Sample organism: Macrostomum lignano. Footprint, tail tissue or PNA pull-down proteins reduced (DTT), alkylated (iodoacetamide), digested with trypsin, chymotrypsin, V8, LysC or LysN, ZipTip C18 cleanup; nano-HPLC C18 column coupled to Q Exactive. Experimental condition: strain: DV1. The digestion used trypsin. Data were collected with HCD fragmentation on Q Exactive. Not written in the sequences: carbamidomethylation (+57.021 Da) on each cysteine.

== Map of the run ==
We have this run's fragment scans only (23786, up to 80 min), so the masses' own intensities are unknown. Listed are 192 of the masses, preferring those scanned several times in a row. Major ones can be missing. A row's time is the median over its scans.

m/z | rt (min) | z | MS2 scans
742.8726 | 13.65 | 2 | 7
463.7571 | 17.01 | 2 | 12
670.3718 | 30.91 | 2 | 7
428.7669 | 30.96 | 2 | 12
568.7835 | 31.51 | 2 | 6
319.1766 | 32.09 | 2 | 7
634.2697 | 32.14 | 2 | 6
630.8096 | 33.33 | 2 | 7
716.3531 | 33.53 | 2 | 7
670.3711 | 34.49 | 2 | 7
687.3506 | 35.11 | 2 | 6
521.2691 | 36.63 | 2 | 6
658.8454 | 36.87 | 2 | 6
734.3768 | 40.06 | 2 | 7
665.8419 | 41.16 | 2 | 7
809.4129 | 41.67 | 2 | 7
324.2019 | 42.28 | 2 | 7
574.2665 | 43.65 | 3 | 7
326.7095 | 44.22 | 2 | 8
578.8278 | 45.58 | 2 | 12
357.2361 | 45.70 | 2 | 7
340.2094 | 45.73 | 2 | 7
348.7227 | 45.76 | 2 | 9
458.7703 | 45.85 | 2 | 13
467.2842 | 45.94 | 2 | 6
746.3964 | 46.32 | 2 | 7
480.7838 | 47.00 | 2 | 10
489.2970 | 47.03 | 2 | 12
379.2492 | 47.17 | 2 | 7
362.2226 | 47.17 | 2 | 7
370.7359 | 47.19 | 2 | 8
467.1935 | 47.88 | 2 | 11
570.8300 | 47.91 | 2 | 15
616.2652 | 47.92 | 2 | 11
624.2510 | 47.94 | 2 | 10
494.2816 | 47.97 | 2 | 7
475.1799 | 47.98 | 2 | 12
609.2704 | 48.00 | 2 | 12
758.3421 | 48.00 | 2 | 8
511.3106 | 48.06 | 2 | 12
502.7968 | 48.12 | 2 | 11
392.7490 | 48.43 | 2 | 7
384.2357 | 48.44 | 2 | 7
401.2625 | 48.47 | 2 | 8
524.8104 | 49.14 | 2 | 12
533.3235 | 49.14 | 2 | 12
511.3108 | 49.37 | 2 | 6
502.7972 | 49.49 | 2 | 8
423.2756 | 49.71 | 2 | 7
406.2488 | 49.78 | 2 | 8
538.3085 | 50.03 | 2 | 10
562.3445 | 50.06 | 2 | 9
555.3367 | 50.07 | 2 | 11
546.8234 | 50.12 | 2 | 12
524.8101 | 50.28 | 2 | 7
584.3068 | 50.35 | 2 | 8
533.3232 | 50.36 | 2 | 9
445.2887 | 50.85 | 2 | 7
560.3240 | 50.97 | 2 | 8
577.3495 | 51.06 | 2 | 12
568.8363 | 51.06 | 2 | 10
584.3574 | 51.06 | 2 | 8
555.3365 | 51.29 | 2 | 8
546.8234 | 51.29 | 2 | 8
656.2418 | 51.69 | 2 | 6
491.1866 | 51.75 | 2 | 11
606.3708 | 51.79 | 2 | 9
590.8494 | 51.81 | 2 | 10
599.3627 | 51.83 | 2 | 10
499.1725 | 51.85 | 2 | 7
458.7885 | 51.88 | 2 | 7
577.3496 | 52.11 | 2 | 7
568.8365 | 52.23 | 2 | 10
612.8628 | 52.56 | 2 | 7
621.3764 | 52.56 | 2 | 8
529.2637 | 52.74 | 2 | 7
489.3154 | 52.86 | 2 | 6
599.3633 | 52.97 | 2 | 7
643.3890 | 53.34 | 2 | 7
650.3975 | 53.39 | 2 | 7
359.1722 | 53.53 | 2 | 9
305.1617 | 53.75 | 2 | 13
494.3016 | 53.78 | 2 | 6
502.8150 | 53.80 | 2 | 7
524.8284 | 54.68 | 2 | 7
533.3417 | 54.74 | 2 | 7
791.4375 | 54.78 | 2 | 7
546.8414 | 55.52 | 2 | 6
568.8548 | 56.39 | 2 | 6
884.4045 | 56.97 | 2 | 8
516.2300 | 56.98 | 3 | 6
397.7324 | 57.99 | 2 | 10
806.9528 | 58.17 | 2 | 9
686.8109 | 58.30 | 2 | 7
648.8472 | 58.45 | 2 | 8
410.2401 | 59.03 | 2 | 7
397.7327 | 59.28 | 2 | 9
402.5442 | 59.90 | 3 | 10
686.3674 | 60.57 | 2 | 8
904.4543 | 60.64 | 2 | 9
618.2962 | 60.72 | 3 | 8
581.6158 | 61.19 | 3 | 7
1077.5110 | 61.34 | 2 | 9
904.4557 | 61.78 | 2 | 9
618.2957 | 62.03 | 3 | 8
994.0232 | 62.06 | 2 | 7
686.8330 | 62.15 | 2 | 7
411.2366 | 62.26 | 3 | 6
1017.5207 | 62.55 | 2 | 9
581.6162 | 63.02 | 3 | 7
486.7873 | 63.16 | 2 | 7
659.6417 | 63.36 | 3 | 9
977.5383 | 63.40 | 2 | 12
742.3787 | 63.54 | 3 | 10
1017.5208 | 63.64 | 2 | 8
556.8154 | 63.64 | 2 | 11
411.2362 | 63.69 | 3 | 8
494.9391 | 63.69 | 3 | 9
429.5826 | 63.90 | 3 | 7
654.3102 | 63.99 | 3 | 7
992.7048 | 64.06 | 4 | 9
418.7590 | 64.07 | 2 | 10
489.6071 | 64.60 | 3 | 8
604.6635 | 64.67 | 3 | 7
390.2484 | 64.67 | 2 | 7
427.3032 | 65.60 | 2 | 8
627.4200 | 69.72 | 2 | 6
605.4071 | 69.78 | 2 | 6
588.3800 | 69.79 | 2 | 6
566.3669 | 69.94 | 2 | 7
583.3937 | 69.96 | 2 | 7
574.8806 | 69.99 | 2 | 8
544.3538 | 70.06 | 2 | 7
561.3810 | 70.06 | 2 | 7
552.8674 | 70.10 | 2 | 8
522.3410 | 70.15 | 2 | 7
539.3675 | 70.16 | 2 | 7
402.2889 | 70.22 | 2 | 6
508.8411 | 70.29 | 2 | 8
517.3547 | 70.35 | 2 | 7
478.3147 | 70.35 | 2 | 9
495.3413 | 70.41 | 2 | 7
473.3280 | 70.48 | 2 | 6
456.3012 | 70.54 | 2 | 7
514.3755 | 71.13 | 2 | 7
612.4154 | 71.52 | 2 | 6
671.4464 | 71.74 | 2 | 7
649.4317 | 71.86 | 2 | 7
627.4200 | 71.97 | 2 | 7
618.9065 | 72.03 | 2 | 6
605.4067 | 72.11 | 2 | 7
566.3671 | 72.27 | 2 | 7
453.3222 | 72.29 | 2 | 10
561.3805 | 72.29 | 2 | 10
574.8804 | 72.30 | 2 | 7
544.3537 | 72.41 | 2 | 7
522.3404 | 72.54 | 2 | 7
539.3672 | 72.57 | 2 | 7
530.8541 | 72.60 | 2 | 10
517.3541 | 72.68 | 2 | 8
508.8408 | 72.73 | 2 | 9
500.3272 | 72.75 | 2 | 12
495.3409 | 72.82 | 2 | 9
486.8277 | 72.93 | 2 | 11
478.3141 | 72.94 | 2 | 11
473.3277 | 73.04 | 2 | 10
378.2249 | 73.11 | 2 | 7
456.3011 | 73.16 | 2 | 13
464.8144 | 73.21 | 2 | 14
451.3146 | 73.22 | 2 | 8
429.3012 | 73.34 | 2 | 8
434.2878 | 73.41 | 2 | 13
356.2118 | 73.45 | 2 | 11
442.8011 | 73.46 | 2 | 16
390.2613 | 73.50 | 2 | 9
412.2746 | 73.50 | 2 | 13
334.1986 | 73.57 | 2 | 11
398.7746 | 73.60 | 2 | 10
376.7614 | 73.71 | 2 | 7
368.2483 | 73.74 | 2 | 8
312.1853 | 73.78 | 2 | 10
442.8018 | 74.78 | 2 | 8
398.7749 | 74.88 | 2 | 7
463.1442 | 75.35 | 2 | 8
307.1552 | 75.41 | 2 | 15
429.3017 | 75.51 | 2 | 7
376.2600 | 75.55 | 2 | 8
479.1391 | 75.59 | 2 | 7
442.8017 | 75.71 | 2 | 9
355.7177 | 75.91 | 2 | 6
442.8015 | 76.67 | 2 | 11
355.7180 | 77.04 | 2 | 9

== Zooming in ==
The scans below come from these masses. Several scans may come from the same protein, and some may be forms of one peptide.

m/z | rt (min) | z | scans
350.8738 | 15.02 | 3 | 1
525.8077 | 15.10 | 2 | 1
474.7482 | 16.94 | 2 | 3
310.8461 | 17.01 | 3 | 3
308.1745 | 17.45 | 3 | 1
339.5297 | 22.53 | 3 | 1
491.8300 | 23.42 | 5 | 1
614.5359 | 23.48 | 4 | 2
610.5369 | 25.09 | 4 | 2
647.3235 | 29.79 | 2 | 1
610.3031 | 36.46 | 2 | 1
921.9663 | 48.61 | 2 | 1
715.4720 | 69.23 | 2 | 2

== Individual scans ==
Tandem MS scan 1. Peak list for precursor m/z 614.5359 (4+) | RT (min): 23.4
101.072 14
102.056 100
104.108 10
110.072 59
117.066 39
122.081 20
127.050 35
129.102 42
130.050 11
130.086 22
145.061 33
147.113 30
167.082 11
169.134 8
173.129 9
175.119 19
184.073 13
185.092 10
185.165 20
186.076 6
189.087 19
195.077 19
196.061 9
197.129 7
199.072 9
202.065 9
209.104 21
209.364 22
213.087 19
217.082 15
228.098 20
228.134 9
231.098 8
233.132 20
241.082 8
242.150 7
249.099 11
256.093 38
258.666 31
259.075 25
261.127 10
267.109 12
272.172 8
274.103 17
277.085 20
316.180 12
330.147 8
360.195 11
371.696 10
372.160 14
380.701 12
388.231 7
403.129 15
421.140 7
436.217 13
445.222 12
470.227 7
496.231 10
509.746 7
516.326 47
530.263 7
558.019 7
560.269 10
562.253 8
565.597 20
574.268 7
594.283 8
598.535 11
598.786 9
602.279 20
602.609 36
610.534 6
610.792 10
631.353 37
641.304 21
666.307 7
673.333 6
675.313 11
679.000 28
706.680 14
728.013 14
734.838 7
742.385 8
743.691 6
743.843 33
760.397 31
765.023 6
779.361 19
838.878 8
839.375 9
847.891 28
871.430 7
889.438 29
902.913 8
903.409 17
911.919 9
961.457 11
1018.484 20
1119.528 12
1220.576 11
Fragment assignments: y(1) +K at 147.113, y(4) +NRV at 516.326, y(4)++ at 258.666, y(5) +D at 631.353, y(5)++ at 316.180, y(6) +E at 760.397, y(6)++ at 380.701, y(7) +E at 889.438, y(7)++ at 445.222, y(8) +E at 1018.484, y(8)++ at 509.746, y(9) +T at 1119.528, y(9)++ at 560.269, y(10) +T at 1220.576, y(10)++ at 610.792, y(11)++ +E at 675.313, y(12)++ +H at 743.843, y(12)+++ at 496.231, y(13)++ +A at 779.361, y(14)++ +H at 847.891, y(14)+++ at 565.597, y(15)++ +Q at 911.919, y(16)++ +V at 961.457, y(16)+++ at 641.304, y(17)+++ +L at 679.000, y(18)+++ +M(+15.99) at 728.013, b(2) +GS at 145.061, b(3) +E at 274.103, b(4) +M(+15.99) at 421.140, y(1)-H2O at 129.102, y(1)-NH3 at 130.086, y(6)-H2O at 742.385, y(6)-H2O++ at 371.696, y(7)-H2O at 871.430, y(7)-H2O++ at 436.217, y(10)-NH3++ at 602.279, y(11)-H2O++ at 666.307, y(12)-H2O++ at 734.838, y(14)-H2O++ at 838.878, y(15)-H2O++ at 902.913, y(15)-NH3++ at 903.409, b(2)-H2O at 127.050, b(3)-H2O at 256.093, b(4)-H2O at 403.129, b(5)-CH4SO at 470.227, a(2) at 117.066, p-CH4SO++++ at 598.535, int. SE-CO at 189.087, int. SE-H2O at 199.072, int. HA at 209.104, int. ET-H2O at 213.087, int. SE at 217.082, int. VQ at 228.134, int. ET at 231.098, int. M(+15.99)L-CO at 233.132, int. HE-H2O at 249.099, int. EM(+15.99)-H2O at 259.075, int. M(+15.99)L at 261.127, int. HE at 267.109, int. EM(+15.99) at 277.085, int. M(+15.99)LV at 360.195, imm Q at 101.072, imm E at 102.056, imm H at 110.072, p-CH4SO++++ isotope at 598.786, y(14)-H2O++ isotope at 839.375
Shortlist:
  GSEM(+15.99)LVQHAHETTEEEDNRVK: 99%

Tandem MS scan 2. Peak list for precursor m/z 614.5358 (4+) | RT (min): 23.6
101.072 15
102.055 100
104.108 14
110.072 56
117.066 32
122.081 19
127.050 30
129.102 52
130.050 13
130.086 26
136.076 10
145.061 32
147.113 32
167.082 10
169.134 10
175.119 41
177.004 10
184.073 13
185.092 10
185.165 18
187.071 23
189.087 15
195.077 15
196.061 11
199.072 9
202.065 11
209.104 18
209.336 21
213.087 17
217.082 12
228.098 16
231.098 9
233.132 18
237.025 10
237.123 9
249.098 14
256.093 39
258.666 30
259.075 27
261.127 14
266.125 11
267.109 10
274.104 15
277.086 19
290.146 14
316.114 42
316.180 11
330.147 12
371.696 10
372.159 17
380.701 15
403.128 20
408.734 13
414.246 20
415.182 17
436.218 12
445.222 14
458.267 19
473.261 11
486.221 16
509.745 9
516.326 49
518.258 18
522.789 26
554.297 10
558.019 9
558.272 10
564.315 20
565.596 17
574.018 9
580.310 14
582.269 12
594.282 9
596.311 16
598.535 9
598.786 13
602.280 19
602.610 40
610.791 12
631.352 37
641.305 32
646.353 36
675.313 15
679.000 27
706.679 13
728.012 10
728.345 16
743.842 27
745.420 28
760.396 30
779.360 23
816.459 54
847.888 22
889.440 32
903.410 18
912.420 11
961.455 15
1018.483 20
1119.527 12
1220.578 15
Same precursor as scan 1 and at about the same time. Shared peaks include scan 1's y(12)++, y(13)++, y(14)++, y(14)+++, y(16)++, y(16)+++, y(17)+++ and y(18)+++.
Fragment assignments: y(1) +K at 147.113, y(4) +NRV at 516.326, y(4)++ at 258.666, y(5) +D at 631.352, y(5)++ at 316.180, y(6) +E at 760.396, y(6)++ at 380.701, y(7) +E at 889.440, y(7)++ at 445.222, y(8) +E at 1018.483, y(8)++ at 509.745, y(9) +T at 1119.527, y(10) +T at 1220.578, y(10)++ at 610.791, y(11)++ +E at 675.313, y(12)++ +H at 743.842, y(13)++ +A at 779.360, y(14)++ +H at 847.888, y(14)+++ at 565.596, y(16)++ +VQ at 961.455, y(16)+++ at 641.305, y(17)+++ +L at 679.000, y(18)+++ +M(+15.99) at 728.012, b(2) +GS at 145.061, b(3) +E at 274.104, y(1)-H2O at 129.102, y(1)-NH3 at 130.086, y(6)-H2O++ at 371.696, y(7)-H2O++ at 436.218, y(10)-NH3++ at 602.280, y(15)-NH3++ at 903.410, b(2)-H2O at 127.050, b(3)-H2O at 256.093, b(4)-H2O at 403.128, a(2) at 117.066, p-CH4SO++++ at 598.535, int. SE-CO at 189.087, int. SE-H2O at 199.072, int. HA at 209.104, int. ET-H2O at 213.087, int. SE at 217.082, int. ET at 231.098, int. M(+15.99)L-CO at 233.132, int. HE-H2O at 249.098, int. EM(+15.99)-H2O at 259.075, int. M(+15.99)L at 261.127, int. QH at 266.125, int. HE at 267.109, int. EM(+15.99) at 277.086, imm Q at 101.072, imm E at 102.055, imm H at 110.072, p-CH4SO++++ isotope at 598.786, y(18)+++ isotope at 728.345
Shortlist:
  GSEM(+15.99)LVQHAHETTEEEDNRVK: 99%

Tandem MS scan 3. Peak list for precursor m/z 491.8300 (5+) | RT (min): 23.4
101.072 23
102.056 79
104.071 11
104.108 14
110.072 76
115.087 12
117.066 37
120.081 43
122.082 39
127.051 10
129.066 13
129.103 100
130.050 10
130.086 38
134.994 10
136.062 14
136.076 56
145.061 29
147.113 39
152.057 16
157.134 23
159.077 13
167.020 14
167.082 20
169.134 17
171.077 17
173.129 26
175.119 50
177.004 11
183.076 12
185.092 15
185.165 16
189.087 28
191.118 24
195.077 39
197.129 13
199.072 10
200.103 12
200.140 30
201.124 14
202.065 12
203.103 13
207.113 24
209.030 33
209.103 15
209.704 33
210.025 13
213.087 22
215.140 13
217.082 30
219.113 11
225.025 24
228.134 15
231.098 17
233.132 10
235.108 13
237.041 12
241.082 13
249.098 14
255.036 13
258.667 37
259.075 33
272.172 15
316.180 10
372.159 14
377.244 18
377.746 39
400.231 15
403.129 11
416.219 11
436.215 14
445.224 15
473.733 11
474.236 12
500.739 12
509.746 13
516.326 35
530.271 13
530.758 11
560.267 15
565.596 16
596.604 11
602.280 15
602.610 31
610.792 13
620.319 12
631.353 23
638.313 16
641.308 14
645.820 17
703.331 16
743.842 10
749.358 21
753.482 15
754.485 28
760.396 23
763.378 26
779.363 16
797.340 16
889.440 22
Same neutral mass as scan 2, at another charge and at about the same time. Shared peaks include that scan's y(7), y(7)++, y(8)++, y(10)++, y(12)++, y(13)++, y(14)+++ and y(16)+++.
Fragment assignments: y(1) +K at 147.113, y(4) +NRV at 516.326, y(4)++ at 258.667, y(5) +D at 631.353, y(5)++ at 316.180, y(6) +E at 760.396, y(7) +E at 889.440, y(7)++ at 445.224, y(8)++ +E at 509.746, y(9)++ +T at 560.267, y(10)++ +T at 610.792, y(12)++ +HE at 743.842, y(13)++ +A at 779.363, y(14)+++ +H at 565.596, y(16)+++ +VQ at 641.308, b(2) +GS at 145.061, y(1)-H2O at 129.103, y(1)-NH3 at 130.086, y(7)-H2O++ at 436.215, y(8)-H2O++ at 500.739, y(10)-NH3++ at 602.280, b(2)-H2O at 127.051, b(4)-H2O at 403.129, a(2) at 117.066, imm Q at 101.072, imm E at 102.056, imm H at 110.072
Shortlist:
  GSEM(+15.99)LVQHAHETTEEEDNRVK: 99%

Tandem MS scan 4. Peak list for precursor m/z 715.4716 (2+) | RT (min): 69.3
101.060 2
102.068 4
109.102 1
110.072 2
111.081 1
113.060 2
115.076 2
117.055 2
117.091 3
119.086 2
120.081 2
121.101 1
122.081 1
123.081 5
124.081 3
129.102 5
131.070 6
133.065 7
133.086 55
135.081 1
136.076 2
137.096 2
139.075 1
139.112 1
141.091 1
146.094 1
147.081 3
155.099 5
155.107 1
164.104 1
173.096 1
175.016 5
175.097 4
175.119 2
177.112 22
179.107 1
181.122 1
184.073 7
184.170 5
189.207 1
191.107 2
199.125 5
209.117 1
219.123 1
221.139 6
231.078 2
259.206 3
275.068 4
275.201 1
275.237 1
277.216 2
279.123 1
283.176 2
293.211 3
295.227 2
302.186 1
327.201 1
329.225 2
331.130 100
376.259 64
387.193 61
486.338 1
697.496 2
Fragment assignments: nothing assigned
Shortlist: unknown

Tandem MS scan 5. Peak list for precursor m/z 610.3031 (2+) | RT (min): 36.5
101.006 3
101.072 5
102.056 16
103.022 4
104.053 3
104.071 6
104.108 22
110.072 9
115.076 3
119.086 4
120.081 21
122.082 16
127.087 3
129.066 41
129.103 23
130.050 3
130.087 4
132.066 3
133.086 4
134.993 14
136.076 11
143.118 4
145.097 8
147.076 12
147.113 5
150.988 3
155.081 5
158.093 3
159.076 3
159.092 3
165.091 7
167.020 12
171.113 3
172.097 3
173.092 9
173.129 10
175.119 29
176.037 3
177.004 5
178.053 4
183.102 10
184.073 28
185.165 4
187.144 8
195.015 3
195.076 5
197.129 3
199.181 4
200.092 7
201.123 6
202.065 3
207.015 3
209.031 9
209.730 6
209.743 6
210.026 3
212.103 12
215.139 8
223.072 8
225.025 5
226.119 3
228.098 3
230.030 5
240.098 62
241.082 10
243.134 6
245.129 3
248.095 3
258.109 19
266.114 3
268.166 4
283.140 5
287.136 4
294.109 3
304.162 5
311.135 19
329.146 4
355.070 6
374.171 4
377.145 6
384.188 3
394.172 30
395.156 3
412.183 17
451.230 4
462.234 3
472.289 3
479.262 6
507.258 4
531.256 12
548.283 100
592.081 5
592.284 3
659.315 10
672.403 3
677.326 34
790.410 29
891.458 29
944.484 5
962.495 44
Fragment assignments: y(1) +R at 175.119, y(2) +E at 304.162, y(3) +F at 451.230, y(4) +P at 548.283, y(5) +E at 677.326, y(6) +L at 790.410, y(7) +T at 891.458, y(8) +A at 962.495, b(2) +EQ at 258.109, b(3) +A at 329.146, y(1)-NH3 at 158.093, y(2)-NH3 at 287.136, y(4)-NH3 at 531.256, y(5)-H2O at 659.315, y(8)-H2O at 944.484, b(2)-H2O at 240.098, b(2)-NH3 at 241.082, b(3)-H2O at 311.135, b(4)-H2O at 412.183, a(1) at 102.056, int. AT-CO at 145.097, int. AT-H2O at 155.081, int. AT at 173.092, int. TL-CO at 187.144, int. TL-H2O at 197.129, int. TL at 215.139, int. LE at 243.134, int. PF at 245.129, int. EPF at 374.171, imm Q at 101.072, imm F at 120.081
Shortlist:
  EQATLEPFER: 99%

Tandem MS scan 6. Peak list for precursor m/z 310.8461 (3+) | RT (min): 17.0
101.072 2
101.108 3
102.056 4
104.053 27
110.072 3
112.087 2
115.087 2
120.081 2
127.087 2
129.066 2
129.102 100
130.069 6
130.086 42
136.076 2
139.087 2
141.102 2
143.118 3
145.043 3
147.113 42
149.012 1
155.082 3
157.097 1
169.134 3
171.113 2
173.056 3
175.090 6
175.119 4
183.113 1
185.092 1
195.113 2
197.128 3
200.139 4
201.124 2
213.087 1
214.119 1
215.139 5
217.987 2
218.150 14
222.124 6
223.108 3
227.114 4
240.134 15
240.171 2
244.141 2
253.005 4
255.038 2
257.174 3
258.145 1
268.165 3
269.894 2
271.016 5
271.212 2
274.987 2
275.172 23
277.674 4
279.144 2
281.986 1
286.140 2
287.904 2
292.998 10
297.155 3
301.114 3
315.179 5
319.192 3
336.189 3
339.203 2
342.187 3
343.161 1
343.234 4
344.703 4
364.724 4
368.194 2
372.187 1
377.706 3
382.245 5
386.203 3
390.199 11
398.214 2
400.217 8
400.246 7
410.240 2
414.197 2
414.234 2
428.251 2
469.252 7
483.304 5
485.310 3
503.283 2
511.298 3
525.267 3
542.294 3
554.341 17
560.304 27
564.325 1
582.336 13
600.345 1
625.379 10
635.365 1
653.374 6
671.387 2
Fragment assignments: nothing assigned
Shortlist: unassigned

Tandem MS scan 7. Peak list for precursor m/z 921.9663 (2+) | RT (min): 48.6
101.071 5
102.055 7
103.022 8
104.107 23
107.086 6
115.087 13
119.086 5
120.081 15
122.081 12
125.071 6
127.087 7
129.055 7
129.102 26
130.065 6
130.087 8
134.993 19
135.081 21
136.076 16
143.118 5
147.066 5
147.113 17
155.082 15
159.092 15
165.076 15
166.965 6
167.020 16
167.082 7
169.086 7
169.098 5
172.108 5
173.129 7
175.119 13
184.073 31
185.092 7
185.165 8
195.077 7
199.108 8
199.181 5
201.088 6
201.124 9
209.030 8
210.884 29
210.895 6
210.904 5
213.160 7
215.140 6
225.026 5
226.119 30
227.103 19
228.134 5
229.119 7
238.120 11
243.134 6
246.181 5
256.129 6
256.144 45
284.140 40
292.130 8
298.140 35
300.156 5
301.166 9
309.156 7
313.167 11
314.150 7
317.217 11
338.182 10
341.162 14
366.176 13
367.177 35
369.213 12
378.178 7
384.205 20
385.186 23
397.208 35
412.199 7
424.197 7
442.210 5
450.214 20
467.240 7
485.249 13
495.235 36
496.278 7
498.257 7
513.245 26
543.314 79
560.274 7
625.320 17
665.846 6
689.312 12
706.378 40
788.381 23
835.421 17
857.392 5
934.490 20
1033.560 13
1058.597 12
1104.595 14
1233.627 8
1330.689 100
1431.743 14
Fragment assignments: y(1) +K at 147.113, y(2) +V at 246.181, y(3) +A at 317.217, y(5) +PE at 543.314, y(6) +Y at 706.378, y(7) +E at 835.421, y(8) +V at 934.490, y(9) +V at 1033.560, y(10) +A at 1104.595, y(11) +E at 1233.627, y(12) +P at 1330.689, y(12)++ at 665.846, y(13) +T at 1431.743, b(3) +AGP at 226.119, b(4) +W at 412.199, b(5) +T at 513.245, y(1)-H2O at 129.102, y(1)-NH3 at 130.087, b(5)-H2O at 495.235, a(2) at 101.071, a(4) at 384.205, a(5) at 485.249, int. PEA at 298.140, int. EAV at 300.156, int. GPW at 341.162, int. PWT-H2O at 367.177, int. PWT at 385.186, int. PEAV at 397.208, int. GPWT at 442.210, int. PEAVV at 496.278, int. PEAVVE at 625.320, imm E at 102.055, imm Y at 136.076, imm W at 159.092
Shortlist:
  AGPWTPEAVVEYPEAVK: 99%

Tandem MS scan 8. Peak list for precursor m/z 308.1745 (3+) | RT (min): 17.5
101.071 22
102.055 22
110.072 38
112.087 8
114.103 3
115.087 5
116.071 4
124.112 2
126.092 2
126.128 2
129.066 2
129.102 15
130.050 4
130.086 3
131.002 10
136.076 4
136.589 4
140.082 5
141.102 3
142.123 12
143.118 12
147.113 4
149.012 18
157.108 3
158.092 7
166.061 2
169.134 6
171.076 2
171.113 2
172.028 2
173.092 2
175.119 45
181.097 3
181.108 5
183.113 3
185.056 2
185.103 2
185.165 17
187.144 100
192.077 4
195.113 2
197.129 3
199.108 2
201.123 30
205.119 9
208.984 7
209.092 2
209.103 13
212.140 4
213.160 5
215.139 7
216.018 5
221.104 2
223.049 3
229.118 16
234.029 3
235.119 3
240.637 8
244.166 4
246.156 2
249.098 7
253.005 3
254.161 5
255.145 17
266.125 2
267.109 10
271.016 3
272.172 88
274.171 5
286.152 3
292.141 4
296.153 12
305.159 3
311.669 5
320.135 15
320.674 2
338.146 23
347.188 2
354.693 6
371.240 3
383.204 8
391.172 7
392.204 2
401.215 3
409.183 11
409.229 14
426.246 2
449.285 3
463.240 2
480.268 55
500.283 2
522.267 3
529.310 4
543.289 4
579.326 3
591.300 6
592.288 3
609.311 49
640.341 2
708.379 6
Fragment assignments: y(1) +R at 175.119, y(2) +P at 272.172, y(2)++ at 136.589, y(3) +H at 409.229, y(3)++ at 205.119, y(4) +A at 480.268, y(4)++ at 240.637, y(5) +E at 609.311, y(5)++ at 305.159, y(6) +V at 708.379, y(6)++ at 354.693, b(2) +TI at 215.139, y(1)-H2O at 157.108, y(1)-NH3 at 158.092, y(2)-H2O at 254.161, y(2)-NH3 at 255.145, y(3)-NH3 at 392.204, y(4)-NH3 at 463.240, y(5)-H2O at 591.300, y(5)-NH3 at 592.288, y(5)-H2O++ at 296.153, b(2)-H2O at 197.129, a(2) at 187.144, int. AH-CO at 181.108, int. IV-CO at 185.165, int. VE-CO at 201.123, int. AH at 209.103, int. IV at 213.160, int. VE at 229.118, int. HP at 235.119, int. EAH-H2O at 320.135, int. EAH at 338.146, imm E at 102.055, imm H at 110.072, imm R-NH3 at 112.087
Shortlist:
  TIVEAHPR: 99%

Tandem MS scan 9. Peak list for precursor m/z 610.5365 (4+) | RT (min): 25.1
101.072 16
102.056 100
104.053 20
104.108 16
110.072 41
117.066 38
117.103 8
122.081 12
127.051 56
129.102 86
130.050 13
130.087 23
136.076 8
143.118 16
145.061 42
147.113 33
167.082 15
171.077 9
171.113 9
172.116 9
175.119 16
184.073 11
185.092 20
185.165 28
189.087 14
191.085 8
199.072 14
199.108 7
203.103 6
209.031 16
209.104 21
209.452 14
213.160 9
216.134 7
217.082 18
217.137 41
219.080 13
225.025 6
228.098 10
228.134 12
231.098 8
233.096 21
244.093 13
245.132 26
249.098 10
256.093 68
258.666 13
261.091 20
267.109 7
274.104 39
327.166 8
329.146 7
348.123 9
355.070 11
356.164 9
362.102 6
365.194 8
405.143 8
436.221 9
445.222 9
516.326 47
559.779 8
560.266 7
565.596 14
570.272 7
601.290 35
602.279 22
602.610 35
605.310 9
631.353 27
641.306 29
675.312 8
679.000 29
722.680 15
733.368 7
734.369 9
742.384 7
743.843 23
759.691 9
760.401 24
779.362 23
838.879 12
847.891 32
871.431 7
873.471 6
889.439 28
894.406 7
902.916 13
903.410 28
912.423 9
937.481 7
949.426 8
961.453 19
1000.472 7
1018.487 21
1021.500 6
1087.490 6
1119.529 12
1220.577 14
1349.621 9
Relative to scan 3, the neutral mass is about 16.00 Da lighter. The peaks in common include that scan's y(6), y(7), y(7)++, y(9)++, y(12)++, y(13)++, y(14)+++ and y(16)+++.
Fragment assignments: y(1) +K at 147.113, y(4) +NRV at 516.326, y(4)++ at 258.666, y(5) +D at 631.353, y(6) +E at 760.401, y(7) +E at 889.439, y(7)++ at 445.222, y(8) +E at 1018.487, y(9) +T at 1119.529, y(9)++ at 560.266, y(10) +T at 1220.577, y(11) +E at 1349.621, y(11)++ at 675.312, y(12)++ +H at 743.843, y(13)++ +A at 779.362, y(14)++ +H at 847.891, y(14)+++ at 565.596, y(16)++ +VQ at 961.453, y(16)+++ at 641.306, y(17)+++ +L at 679.000, y(18)+++ +M at 722.680, b(2) +GS at 145.061, b(3) +E at 274.104, b(4) +M at 405.143, y(1)-H2O at 129.102, y(1)-NH3 at 130.087, y(6)-H2O at 742.384, y(7)-H2O at 871.431, y(7)-H2O++ at 436.221, y(8)-H2O at 1000.472, y(10)-NH3++ at 602.279, y(14)-H2O++ at 838.879, y(15)-H2O++ at 902.916, y(15)-NH3++ at 903.410, b(2)-H2O at 127.051, b(3)-H2O at 256.093, a(2) at 117.066, int. TT-H2O at 185.092, int. LV-CO at 185.165, int. SE-CO at 189.087, int. SE-H2O at 199.072, int. TT at 203.103, int. HA at 209.104, int. LV at 213.160, int. SE at 217.082, int. ML-CO at 217.137, int. VQ at 228.134, int. ET at 231.098, int. EM-CO at 233.096, int. ML at 245.132, int. HE-H2O at 249.098, int. EM at 261.091, int. HE at 267.109, int. SEM at 348.123, int. VQH at 365.194, imm Q at 101.072, imm E at 102.056, imm M at 104.053, imm H at 110.072
Shortlist:
  GSEMLVQHAHETTEEEDNRVK: 99%

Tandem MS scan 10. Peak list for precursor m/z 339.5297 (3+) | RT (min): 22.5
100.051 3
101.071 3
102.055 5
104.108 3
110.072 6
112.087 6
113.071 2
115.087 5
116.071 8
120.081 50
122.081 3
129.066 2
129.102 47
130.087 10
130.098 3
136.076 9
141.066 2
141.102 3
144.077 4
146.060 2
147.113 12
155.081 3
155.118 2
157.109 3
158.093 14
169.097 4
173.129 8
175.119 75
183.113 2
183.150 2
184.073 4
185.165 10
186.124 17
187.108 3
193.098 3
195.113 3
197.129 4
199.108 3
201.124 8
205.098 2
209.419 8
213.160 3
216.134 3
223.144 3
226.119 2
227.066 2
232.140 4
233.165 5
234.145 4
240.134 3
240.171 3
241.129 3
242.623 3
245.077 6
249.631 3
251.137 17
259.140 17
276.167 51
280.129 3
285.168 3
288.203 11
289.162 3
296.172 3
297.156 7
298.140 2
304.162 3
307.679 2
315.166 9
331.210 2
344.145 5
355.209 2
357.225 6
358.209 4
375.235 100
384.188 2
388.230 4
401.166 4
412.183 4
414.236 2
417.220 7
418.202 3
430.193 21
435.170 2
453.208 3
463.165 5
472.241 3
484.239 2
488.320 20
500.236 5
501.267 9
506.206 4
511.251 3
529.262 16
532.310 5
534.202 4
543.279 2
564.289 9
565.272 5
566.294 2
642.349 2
Fragment assignments: y(1) +R at 175.119, y(2) +T at 276.167, y(3) +V at 375.235, y(4) +L at 488.320, b(2) +GK at 186.124, b(3) +E at 315.166, b(4) +D at 430.193, b(5) +V at 529.262, b(6) +L at 642.349, y(1)-H2O at 157.109, y(1)-NH3 at 158.093, y(2)-NH3 at 259.140, y(3)-H2O at 357.225, y(3)-NH3 at 358.209, b(2)-NH3 at 169.097, b(3)-H2O at 297.156, b(3)-NH3 at 298.140, b(4)-H2O at 412.183, b(5)-H2O at 511.251, a(5) at 501.267, int. VT-CO at 173.129, int. VT-H2O at 183.113, int. VL-CO at 185.165, int. VT at 201.124, int. VL at 213.160, int. ED-H2O at 227.066, int. ED at 245.077, int. EDV at 344.145, int. KEDV at 472.241, imm E at 102.055, imm R-NH3 at 112.087
Shortlist:
  GKEDVLVTR: 99%

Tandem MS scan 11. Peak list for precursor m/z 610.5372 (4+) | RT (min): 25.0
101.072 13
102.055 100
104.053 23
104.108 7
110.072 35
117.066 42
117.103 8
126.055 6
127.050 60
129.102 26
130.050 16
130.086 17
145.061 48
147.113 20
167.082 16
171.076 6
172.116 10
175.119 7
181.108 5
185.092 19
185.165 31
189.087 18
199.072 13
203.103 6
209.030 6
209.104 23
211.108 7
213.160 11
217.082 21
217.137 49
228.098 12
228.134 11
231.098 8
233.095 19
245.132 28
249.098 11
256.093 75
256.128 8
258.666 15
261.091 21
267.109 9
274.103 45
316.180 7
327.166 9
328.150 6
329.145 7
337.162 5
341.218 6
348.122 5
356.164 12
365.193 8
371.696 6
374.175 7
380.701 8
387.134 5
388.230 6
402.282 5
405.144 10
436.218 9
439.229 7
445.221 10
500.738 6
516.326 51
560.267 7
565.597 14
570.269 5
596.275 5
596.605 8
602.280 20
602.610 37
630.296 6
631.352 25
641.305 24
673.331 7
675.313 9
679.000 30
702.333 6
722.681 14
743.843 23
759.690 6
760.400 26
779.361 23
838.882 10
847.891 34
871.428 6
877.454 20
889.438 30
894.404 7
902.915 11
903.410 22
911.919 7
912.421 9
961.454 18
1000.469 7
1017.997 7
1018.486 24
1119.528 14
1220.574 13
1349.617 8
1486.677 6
The same precursor as scan 9 and at about the same time. Recurring here: scan 9's y(12)++, y(13)++, y(14)++, y(14)+++, y(16)++, y(16)+++, y(17)+++ and y(18)+++.
Fragment assignments: y(1) +K at 147.113, y(3) +RV at 402.282, y(4) +N at 516.326, y(4)++ at 258.666, y(5) +D at 631.352, y(5)++ at 316.180, y(6) +E at 760.400, y(6)++ at 380.701, y(7) +E at 889.438, y(7)++ at 445.221, y(8) +E at 1018.486, y(9) +T at 1119.528, y(9)++ at 560.267, y(10) +T at 1220.574, y(11) +E at 1349.617, y(11)++ at 675.313, y(12) +H at 1486.677, y(12)++ at 743.843, y(13)++ +A at 779.361, y(14)++ +H at 847.891, y(14)+++ at 565.597, y(15)++ +Q at 911.919, y(16)++ +V at 961.454, y(16)+++ at 641.305, y(17)++ +L at 1017.997, y(17)+++ at 679.000, y(18)+++ +M at 722.681, b(2) +GS at 145.061, b(3) +E at 274.103, b(4) +M at 405.144, y(1)-H2O at 129.102, y(1)-NH3 at 130.086, y(6)-H2O++ at 371.696, y(7)-H2O at 871.428, y(7)-H2O++ at 436.218, y(8)-H2O at 1000.469, y(8)-H2O++ at 500.738, y(10)-NH3++ at 602.280, y(14)-H2O++ at 838.882, y(15)-H2O++ at 902.915, y(15)-NH3++ at 903.410, b(2)-H2O at 127.050, b(3)-H2O at 256.093, b(4)-H2O at 387.134, a(2) at 117.066, int. HA-CO at 181.108, int. TT-H2O at 185.092, int. LV-CO at 185.165, int. SE-CO at 189.087, int. SE-H2O at 199.072, int. TT at 203.103, int. HA at 209.104, int. LV at 213.160, int. SE at 217.082, int. ML-CO at 217.137, int. VQ at 228.134, int. ET at 231.098, int. EM-CO at 233.095, int. ML at 245.132, int. HE-H2O at 249.098, int. EM at 261.091, int. HE at 267.109, int. QHA at 337.162, int. LVQ at 341.218, int. SEM at 348.122, int. EML-H2O at 356.164, int. VQH at 365.193, int. EML at 374.175, imm Q at 101.072, imm E at 102.055, imm M at 104.053, imm H at 110.072, y(15)++ isotope at 912.421
Shortlist:
  GSEMLVQHAHETTEEEDNRVK: 99%

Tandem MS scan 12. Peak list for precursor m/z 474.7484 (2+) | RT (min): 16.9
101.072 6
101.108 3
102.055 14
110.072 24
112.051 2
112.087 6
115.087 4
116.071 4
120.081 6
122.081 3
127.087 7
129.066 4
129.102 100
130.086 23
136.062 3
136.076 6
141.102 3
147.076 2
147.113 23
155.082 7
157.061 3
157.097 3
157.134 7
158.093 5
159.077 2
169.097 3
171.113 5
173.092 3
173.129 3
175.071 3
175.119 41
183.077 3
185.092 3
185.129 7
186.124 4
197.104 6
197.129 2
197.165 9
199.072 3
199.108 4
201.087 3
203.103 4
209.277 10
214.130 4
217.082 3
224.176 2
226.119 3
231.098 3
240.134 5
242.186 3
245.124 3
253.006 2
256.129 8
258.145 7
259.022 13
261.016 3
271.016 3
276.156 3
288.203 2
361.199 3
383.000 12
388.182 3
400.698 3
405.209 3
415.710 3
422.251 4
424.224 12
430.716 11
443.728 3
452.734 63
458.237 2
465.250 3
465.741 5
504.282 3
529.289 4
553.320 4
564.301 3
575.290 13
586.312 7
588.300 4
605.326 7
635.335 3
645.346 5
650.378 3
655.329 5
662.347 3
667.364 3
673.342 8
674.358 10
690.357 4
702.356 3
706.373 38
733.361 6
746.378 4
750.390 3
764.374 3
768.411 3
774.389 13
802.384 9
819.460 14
Fragment assignments: y(1) +K at 147.113, y(2) +E at 276.156, y(6) at 588.300, b(2) +GR at 214.130, b(3) +F at 361.199, b(5) +PA at 529.289, b(6) +G at 586.312, b(7) +S at 673.342, b(8) +E at 802.384, y(1)-H2O at 129.102, y(1)-NH3 at 130.086, y(2)-H2O at 258.145, b(2)-NH3 at 197.104, b(7)-H2O at 655.329, a(7) at 645.346, a(8) at 774.389, p-H2O++ at 465.741, imm K at 101.108, imm E at 102.055, imm R-NH3 at 112.087, imm F at 120.081
Shortlist:
  GRFPAGSEK: 99%

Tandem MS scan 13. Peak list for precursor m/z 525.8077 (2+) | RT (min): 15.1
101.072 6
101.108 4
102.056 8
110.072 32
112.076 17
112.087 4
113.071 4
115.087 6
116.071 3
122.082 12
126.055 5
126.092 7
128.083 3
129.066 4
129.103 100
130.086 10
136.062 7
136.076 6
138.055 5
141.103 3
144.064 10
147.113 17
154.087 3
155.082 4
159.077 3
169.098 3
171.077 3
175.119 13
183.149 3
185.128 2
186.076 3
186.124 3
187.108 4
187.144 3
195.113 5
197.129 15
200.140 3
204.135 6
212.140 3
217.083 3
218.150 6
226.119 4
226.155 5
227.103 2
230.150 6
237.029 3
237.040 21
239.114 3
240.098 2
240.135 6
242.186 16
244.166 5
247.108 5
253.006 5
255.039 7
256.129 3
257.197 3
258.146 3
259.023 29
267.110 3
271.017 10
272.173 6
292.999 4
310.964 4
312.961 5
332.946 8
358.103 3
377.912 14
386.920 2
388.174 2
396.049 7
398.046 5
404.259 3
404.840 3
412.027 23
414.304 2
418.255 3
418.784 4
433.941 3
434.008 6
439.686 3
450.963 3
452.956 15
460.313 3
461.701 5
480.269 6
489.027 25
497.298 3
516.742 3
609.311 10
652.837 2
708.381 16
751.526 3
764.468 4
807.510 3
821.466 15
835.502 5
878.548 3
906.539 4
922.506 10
Relative to scan 8, the neutral mass is about 128.10 Da heavier. Shared peaks include that scan's y(1), y(2), y(4), y(5) and y(6).
Fragment assignments: y(1) +R at 175.119, y(2) +P at 272.173, y(4) +AH at 480.269, y(5) +E at 609.311, y(6) +V at 708.381, y(7) +I at 821.466, y(8) +T at 922.506, b(2) +KT at 230.150, b(2)-H2O at 212.140, a(1) at 101.108, imm E at 102.056, imm H at 110.072, imm R-NH3 at 112.087
Shortlist:
  KTIVEAHPR: 99%

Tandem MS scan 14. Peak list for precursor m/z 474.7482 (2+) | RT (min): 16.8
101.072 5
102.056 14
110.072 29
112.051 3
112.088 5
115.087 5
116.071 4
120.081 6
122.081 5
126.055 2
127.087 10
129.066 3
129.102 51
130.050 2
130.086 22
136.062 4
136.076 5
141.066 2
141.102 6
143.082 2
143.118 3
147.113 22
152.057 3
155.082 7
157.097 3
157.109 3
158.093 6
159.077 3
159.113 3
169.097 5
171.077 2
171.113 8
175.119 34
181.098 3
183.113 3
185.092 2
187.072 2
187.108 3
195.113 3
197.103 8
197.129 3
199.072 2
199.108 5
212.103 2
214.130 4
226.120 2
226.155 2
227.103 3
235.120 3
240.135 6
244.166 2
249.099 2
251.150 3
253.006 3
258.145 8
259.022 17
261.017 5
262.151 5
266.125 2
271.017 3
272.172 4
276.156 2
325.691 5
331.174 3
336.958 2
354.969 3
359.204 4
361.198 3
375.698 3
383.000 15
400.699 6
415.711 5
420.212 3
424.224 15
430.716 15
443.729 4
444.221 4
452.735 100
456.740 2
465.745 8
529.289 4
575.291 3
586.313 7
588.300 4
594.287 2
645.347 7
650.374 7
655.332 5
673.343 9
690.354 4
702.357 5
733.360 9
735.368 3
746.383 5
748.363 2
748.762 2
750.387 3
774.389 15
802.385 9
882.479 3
The same precursor as scan 12 and at about the same time. Shared peaks include scan 12's b(3), b(5), b(6), b(7), b(8), y(1), y(2) and y(6).
Fragment assignments: y(1) +K at 147.113, y(2) +E at 276.156, y(4) +GS at 420.212, y(6) +PA at 588.300, y(7) +F at 735.368, b(2) +GR at 214.130, b(3) +F at 361.198, b(5) +PA at 529.289, b(6) +G at 586.313, b(7) +S at 673.343, b(8) +E at 802.385, y(1)-H2O at 129.102, y(1)-NH3 at 130.086, y(2)-H2O at 258.145, b(2)-NH3 at 197.103, b(7)-H2O at 655.332, a(7) at 645.347, a(8) at 774.389, p-H2O++ at 465.745, imm E at 102.056, imm R-NH3 at 112.088, imm F at 120.081
Shortlist:
  GRFPAGSEK: 99%

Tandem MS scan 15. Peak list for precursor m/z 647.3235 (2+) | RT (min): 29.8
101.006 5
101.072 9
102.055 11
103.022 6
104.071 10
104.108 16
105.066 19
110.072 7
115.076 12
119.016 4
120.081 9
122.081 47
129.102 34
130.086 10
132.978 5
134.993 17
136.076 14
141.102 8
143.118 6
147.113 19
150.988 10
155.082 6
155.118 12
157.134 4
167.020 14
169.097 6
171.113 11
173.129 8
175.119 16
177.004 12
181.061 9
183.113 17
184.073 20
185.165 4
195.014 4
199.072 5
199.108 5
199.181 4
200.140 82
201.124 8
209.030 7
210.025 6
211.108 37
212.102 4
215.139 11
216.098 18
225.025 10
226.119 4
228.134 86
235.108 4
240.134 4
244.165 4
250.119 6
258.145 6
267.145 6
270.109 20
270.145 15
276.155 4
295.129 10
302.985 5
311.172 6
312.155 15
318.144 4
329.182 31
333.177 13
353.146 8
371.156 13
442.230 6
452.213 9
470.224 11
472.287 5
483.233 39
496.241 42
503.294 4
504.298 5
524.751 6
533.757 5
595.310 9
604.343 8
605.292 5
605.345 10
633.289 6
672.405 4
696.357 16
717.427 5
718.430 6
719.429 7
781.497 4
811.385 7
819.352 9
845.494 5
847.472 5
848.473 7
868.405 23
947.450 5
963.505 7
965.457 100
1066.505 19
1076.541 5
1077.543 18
Fragment assignments: y(1) +K at 147.113, y(2) +E at 276.155, y(3) +G at 333.177, y(4) +Y at 496.241, y(5) +V at 595.310, y(6) +T at 696.357, y(7) +D at 811.385, y(8) +G at 868.405, y(9) +P at 965.457, y(9)++ at 483.233, y(10) +T at 1066.505, y(10)++ at 533.757, b(2) +NL at 228.134, b(3) +T at 329.182, y(1)-H2O at 129.102, y(1)-NH3 at 130.086, y(2)-H2O at 258.145, y(9)-H2O at 947.450, y(10)-H2O++ at 524.751, b(2)-NH3 at 211.108, b(3)-H2O at 311.172, b(3)-NH3 at 312.155, a(2) at 200.140, int. PG at 155.082, int. TP-CO at 171.113, int. TV-CO at 173.129, int. TV-H2O at 183.113, int. TP at 199.108, int. TV at 201.124, int. LT at 215.139, int. PGD at 270.109, int. TPGD at 371.156, int. PGDTV at 470.224, int. PGDTVY at 633.289, imm E at 102.055, imm Y at 136.076
Shortlist:
  NLTPGDTVYGEK: 99%

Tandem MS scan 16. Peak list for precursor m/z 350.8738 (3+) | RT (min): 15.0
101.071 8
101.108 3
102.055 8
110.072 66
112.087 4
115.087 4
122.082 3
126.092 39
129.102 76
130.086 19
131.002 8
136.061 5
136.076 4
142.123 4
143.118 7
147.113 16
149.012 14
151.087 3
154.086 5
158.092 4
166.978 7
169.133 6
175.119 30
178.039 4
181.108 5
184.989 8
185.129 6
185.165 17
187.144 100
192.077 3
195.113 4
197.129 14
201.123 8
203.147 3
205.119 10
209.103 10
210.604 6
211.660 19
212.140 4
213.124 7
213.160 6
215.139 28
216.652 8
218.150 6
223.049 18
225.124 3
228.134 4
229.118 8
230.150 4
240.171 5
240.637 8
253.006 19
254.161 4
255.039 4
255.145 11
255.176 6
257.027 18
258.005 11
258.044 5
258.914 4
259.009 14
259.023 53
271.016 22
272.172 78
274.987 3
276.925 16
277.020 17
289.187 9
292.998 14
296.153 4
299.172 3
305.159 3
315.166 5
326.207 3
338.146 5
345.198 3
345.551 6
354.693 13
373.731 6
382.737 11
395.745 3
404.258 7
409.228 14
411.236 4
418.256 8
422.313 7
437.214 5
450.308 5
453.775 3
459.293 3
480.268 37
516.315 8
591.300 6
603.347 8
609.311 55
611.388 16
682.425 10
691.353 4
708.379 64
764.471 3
The same neutral mass as scan 13, at another charge and at about the same time. The peaks in common include scan 13's b(2), y(1), y(2), y(4), y(5) and y(6).
Fragment assignments: y(1) +R at 175.119, y(2) +P at 272.172, y(3) +H at 409.228, y(3)++ at 205.119, y(4) +A at 480.268, y(4)++ at 240.637, y(5) +E at 609.311, y(5)++ at 305.159, y(6) +V at 708.379, y(6)++ at 354.693, y(7)++ +I at 411.236, b(2) +KT at 230.150, y(1)-NH3 at 158.092, y(2)-H2O at 254.161, y(2)-NH3 at 255.145, y(5)-H2O at 591.300, y(5)-H2O++ at 296.153, y(6)-NH3 at 691.353, b(2)-H2O at 212.140, b(2)-NH3 at 213.124, b(3)-NH3 at 326.207, a(1) at 101.108, p-NH3+++ at 345.198, int. EAH at 338.146, int. VEAH at 437.214, imm E at 102.055, imm H at 110.072, imm R-NH3 at 112.087
Shortlist:
  KTIVEAHPR: 99%

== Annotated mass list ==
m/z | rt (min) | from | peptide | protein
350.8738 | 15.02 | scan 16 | KTIVEAHPR | rRNA 2'-O-methyltransferase fibrillarin (A0A267FMC5)
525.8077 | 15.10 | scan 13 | KTIVEAHPR | rRNA 2'-O-methyltransferase fibrillarin (A0A267FMC5)
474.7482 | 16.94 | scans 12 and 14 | GRFPAGSEK | Hcy-binding domain-containing protein (A0A1I8G173)
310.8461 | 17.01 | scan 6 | no label | -
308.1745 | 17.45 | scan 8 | TIVEAHPR | rRNA 2'-O-methyltransferase fibrillarin (A0A267FMC5)
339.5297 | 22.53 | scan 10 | GKEDVLVTR | rRNA 2'-O-methyltransferase fibrillarin (A0A267FMC5)
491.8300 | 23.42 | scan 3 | GSEM(+15.99)LVQHAHETTEEEDNRVK | Hcy-binding domain-containing protein (A0A1I8G173)
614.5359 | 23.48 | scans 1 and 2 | GSEM(+15.99)LVQHAHETTEEEDNRVK | Hcy-binding domain-containing protein (A0A1I8G173)
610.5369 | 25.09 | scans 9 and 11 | GSEMLVQHAHETTEEEDNRVK | Hcy-binding domain-containing protein (A0A1I8G173)
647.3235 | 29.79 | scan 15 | NLTPGDTVYGEK | rRNA 2'-O-methyltransferase fibrillarin (A0A267FMC5)
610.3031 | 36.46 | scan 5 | EQATLEPFER | rRNA 2'-O-methyltransferase fibrillarin (A0A267FMC5)
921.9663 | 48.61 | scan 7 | AGPWTPEAVVEYPEAVK | Hcy-binding domain-containing protein (A0A1I8G173)
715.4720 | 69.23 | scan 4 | no label | -

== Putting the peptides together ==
- Scans 1, 2, 3, 7, 9, 11, 12 and 14: 3 peptides of Hcy-binding domain-containing protein (A0A1I8G173). These scans cover residues 36-52, 314-322 and 373-393 of its 402 residues.
- Scans 5, 8, 10, 13, 15 and 16: 5 peptides of rRNA 2'-O-methyltransferase fibrillarin (BOX15_Mlig001519g3, A0A267FMC5). These scans cover residues 84-92, 101-121 and 297-306 of its 321 residues.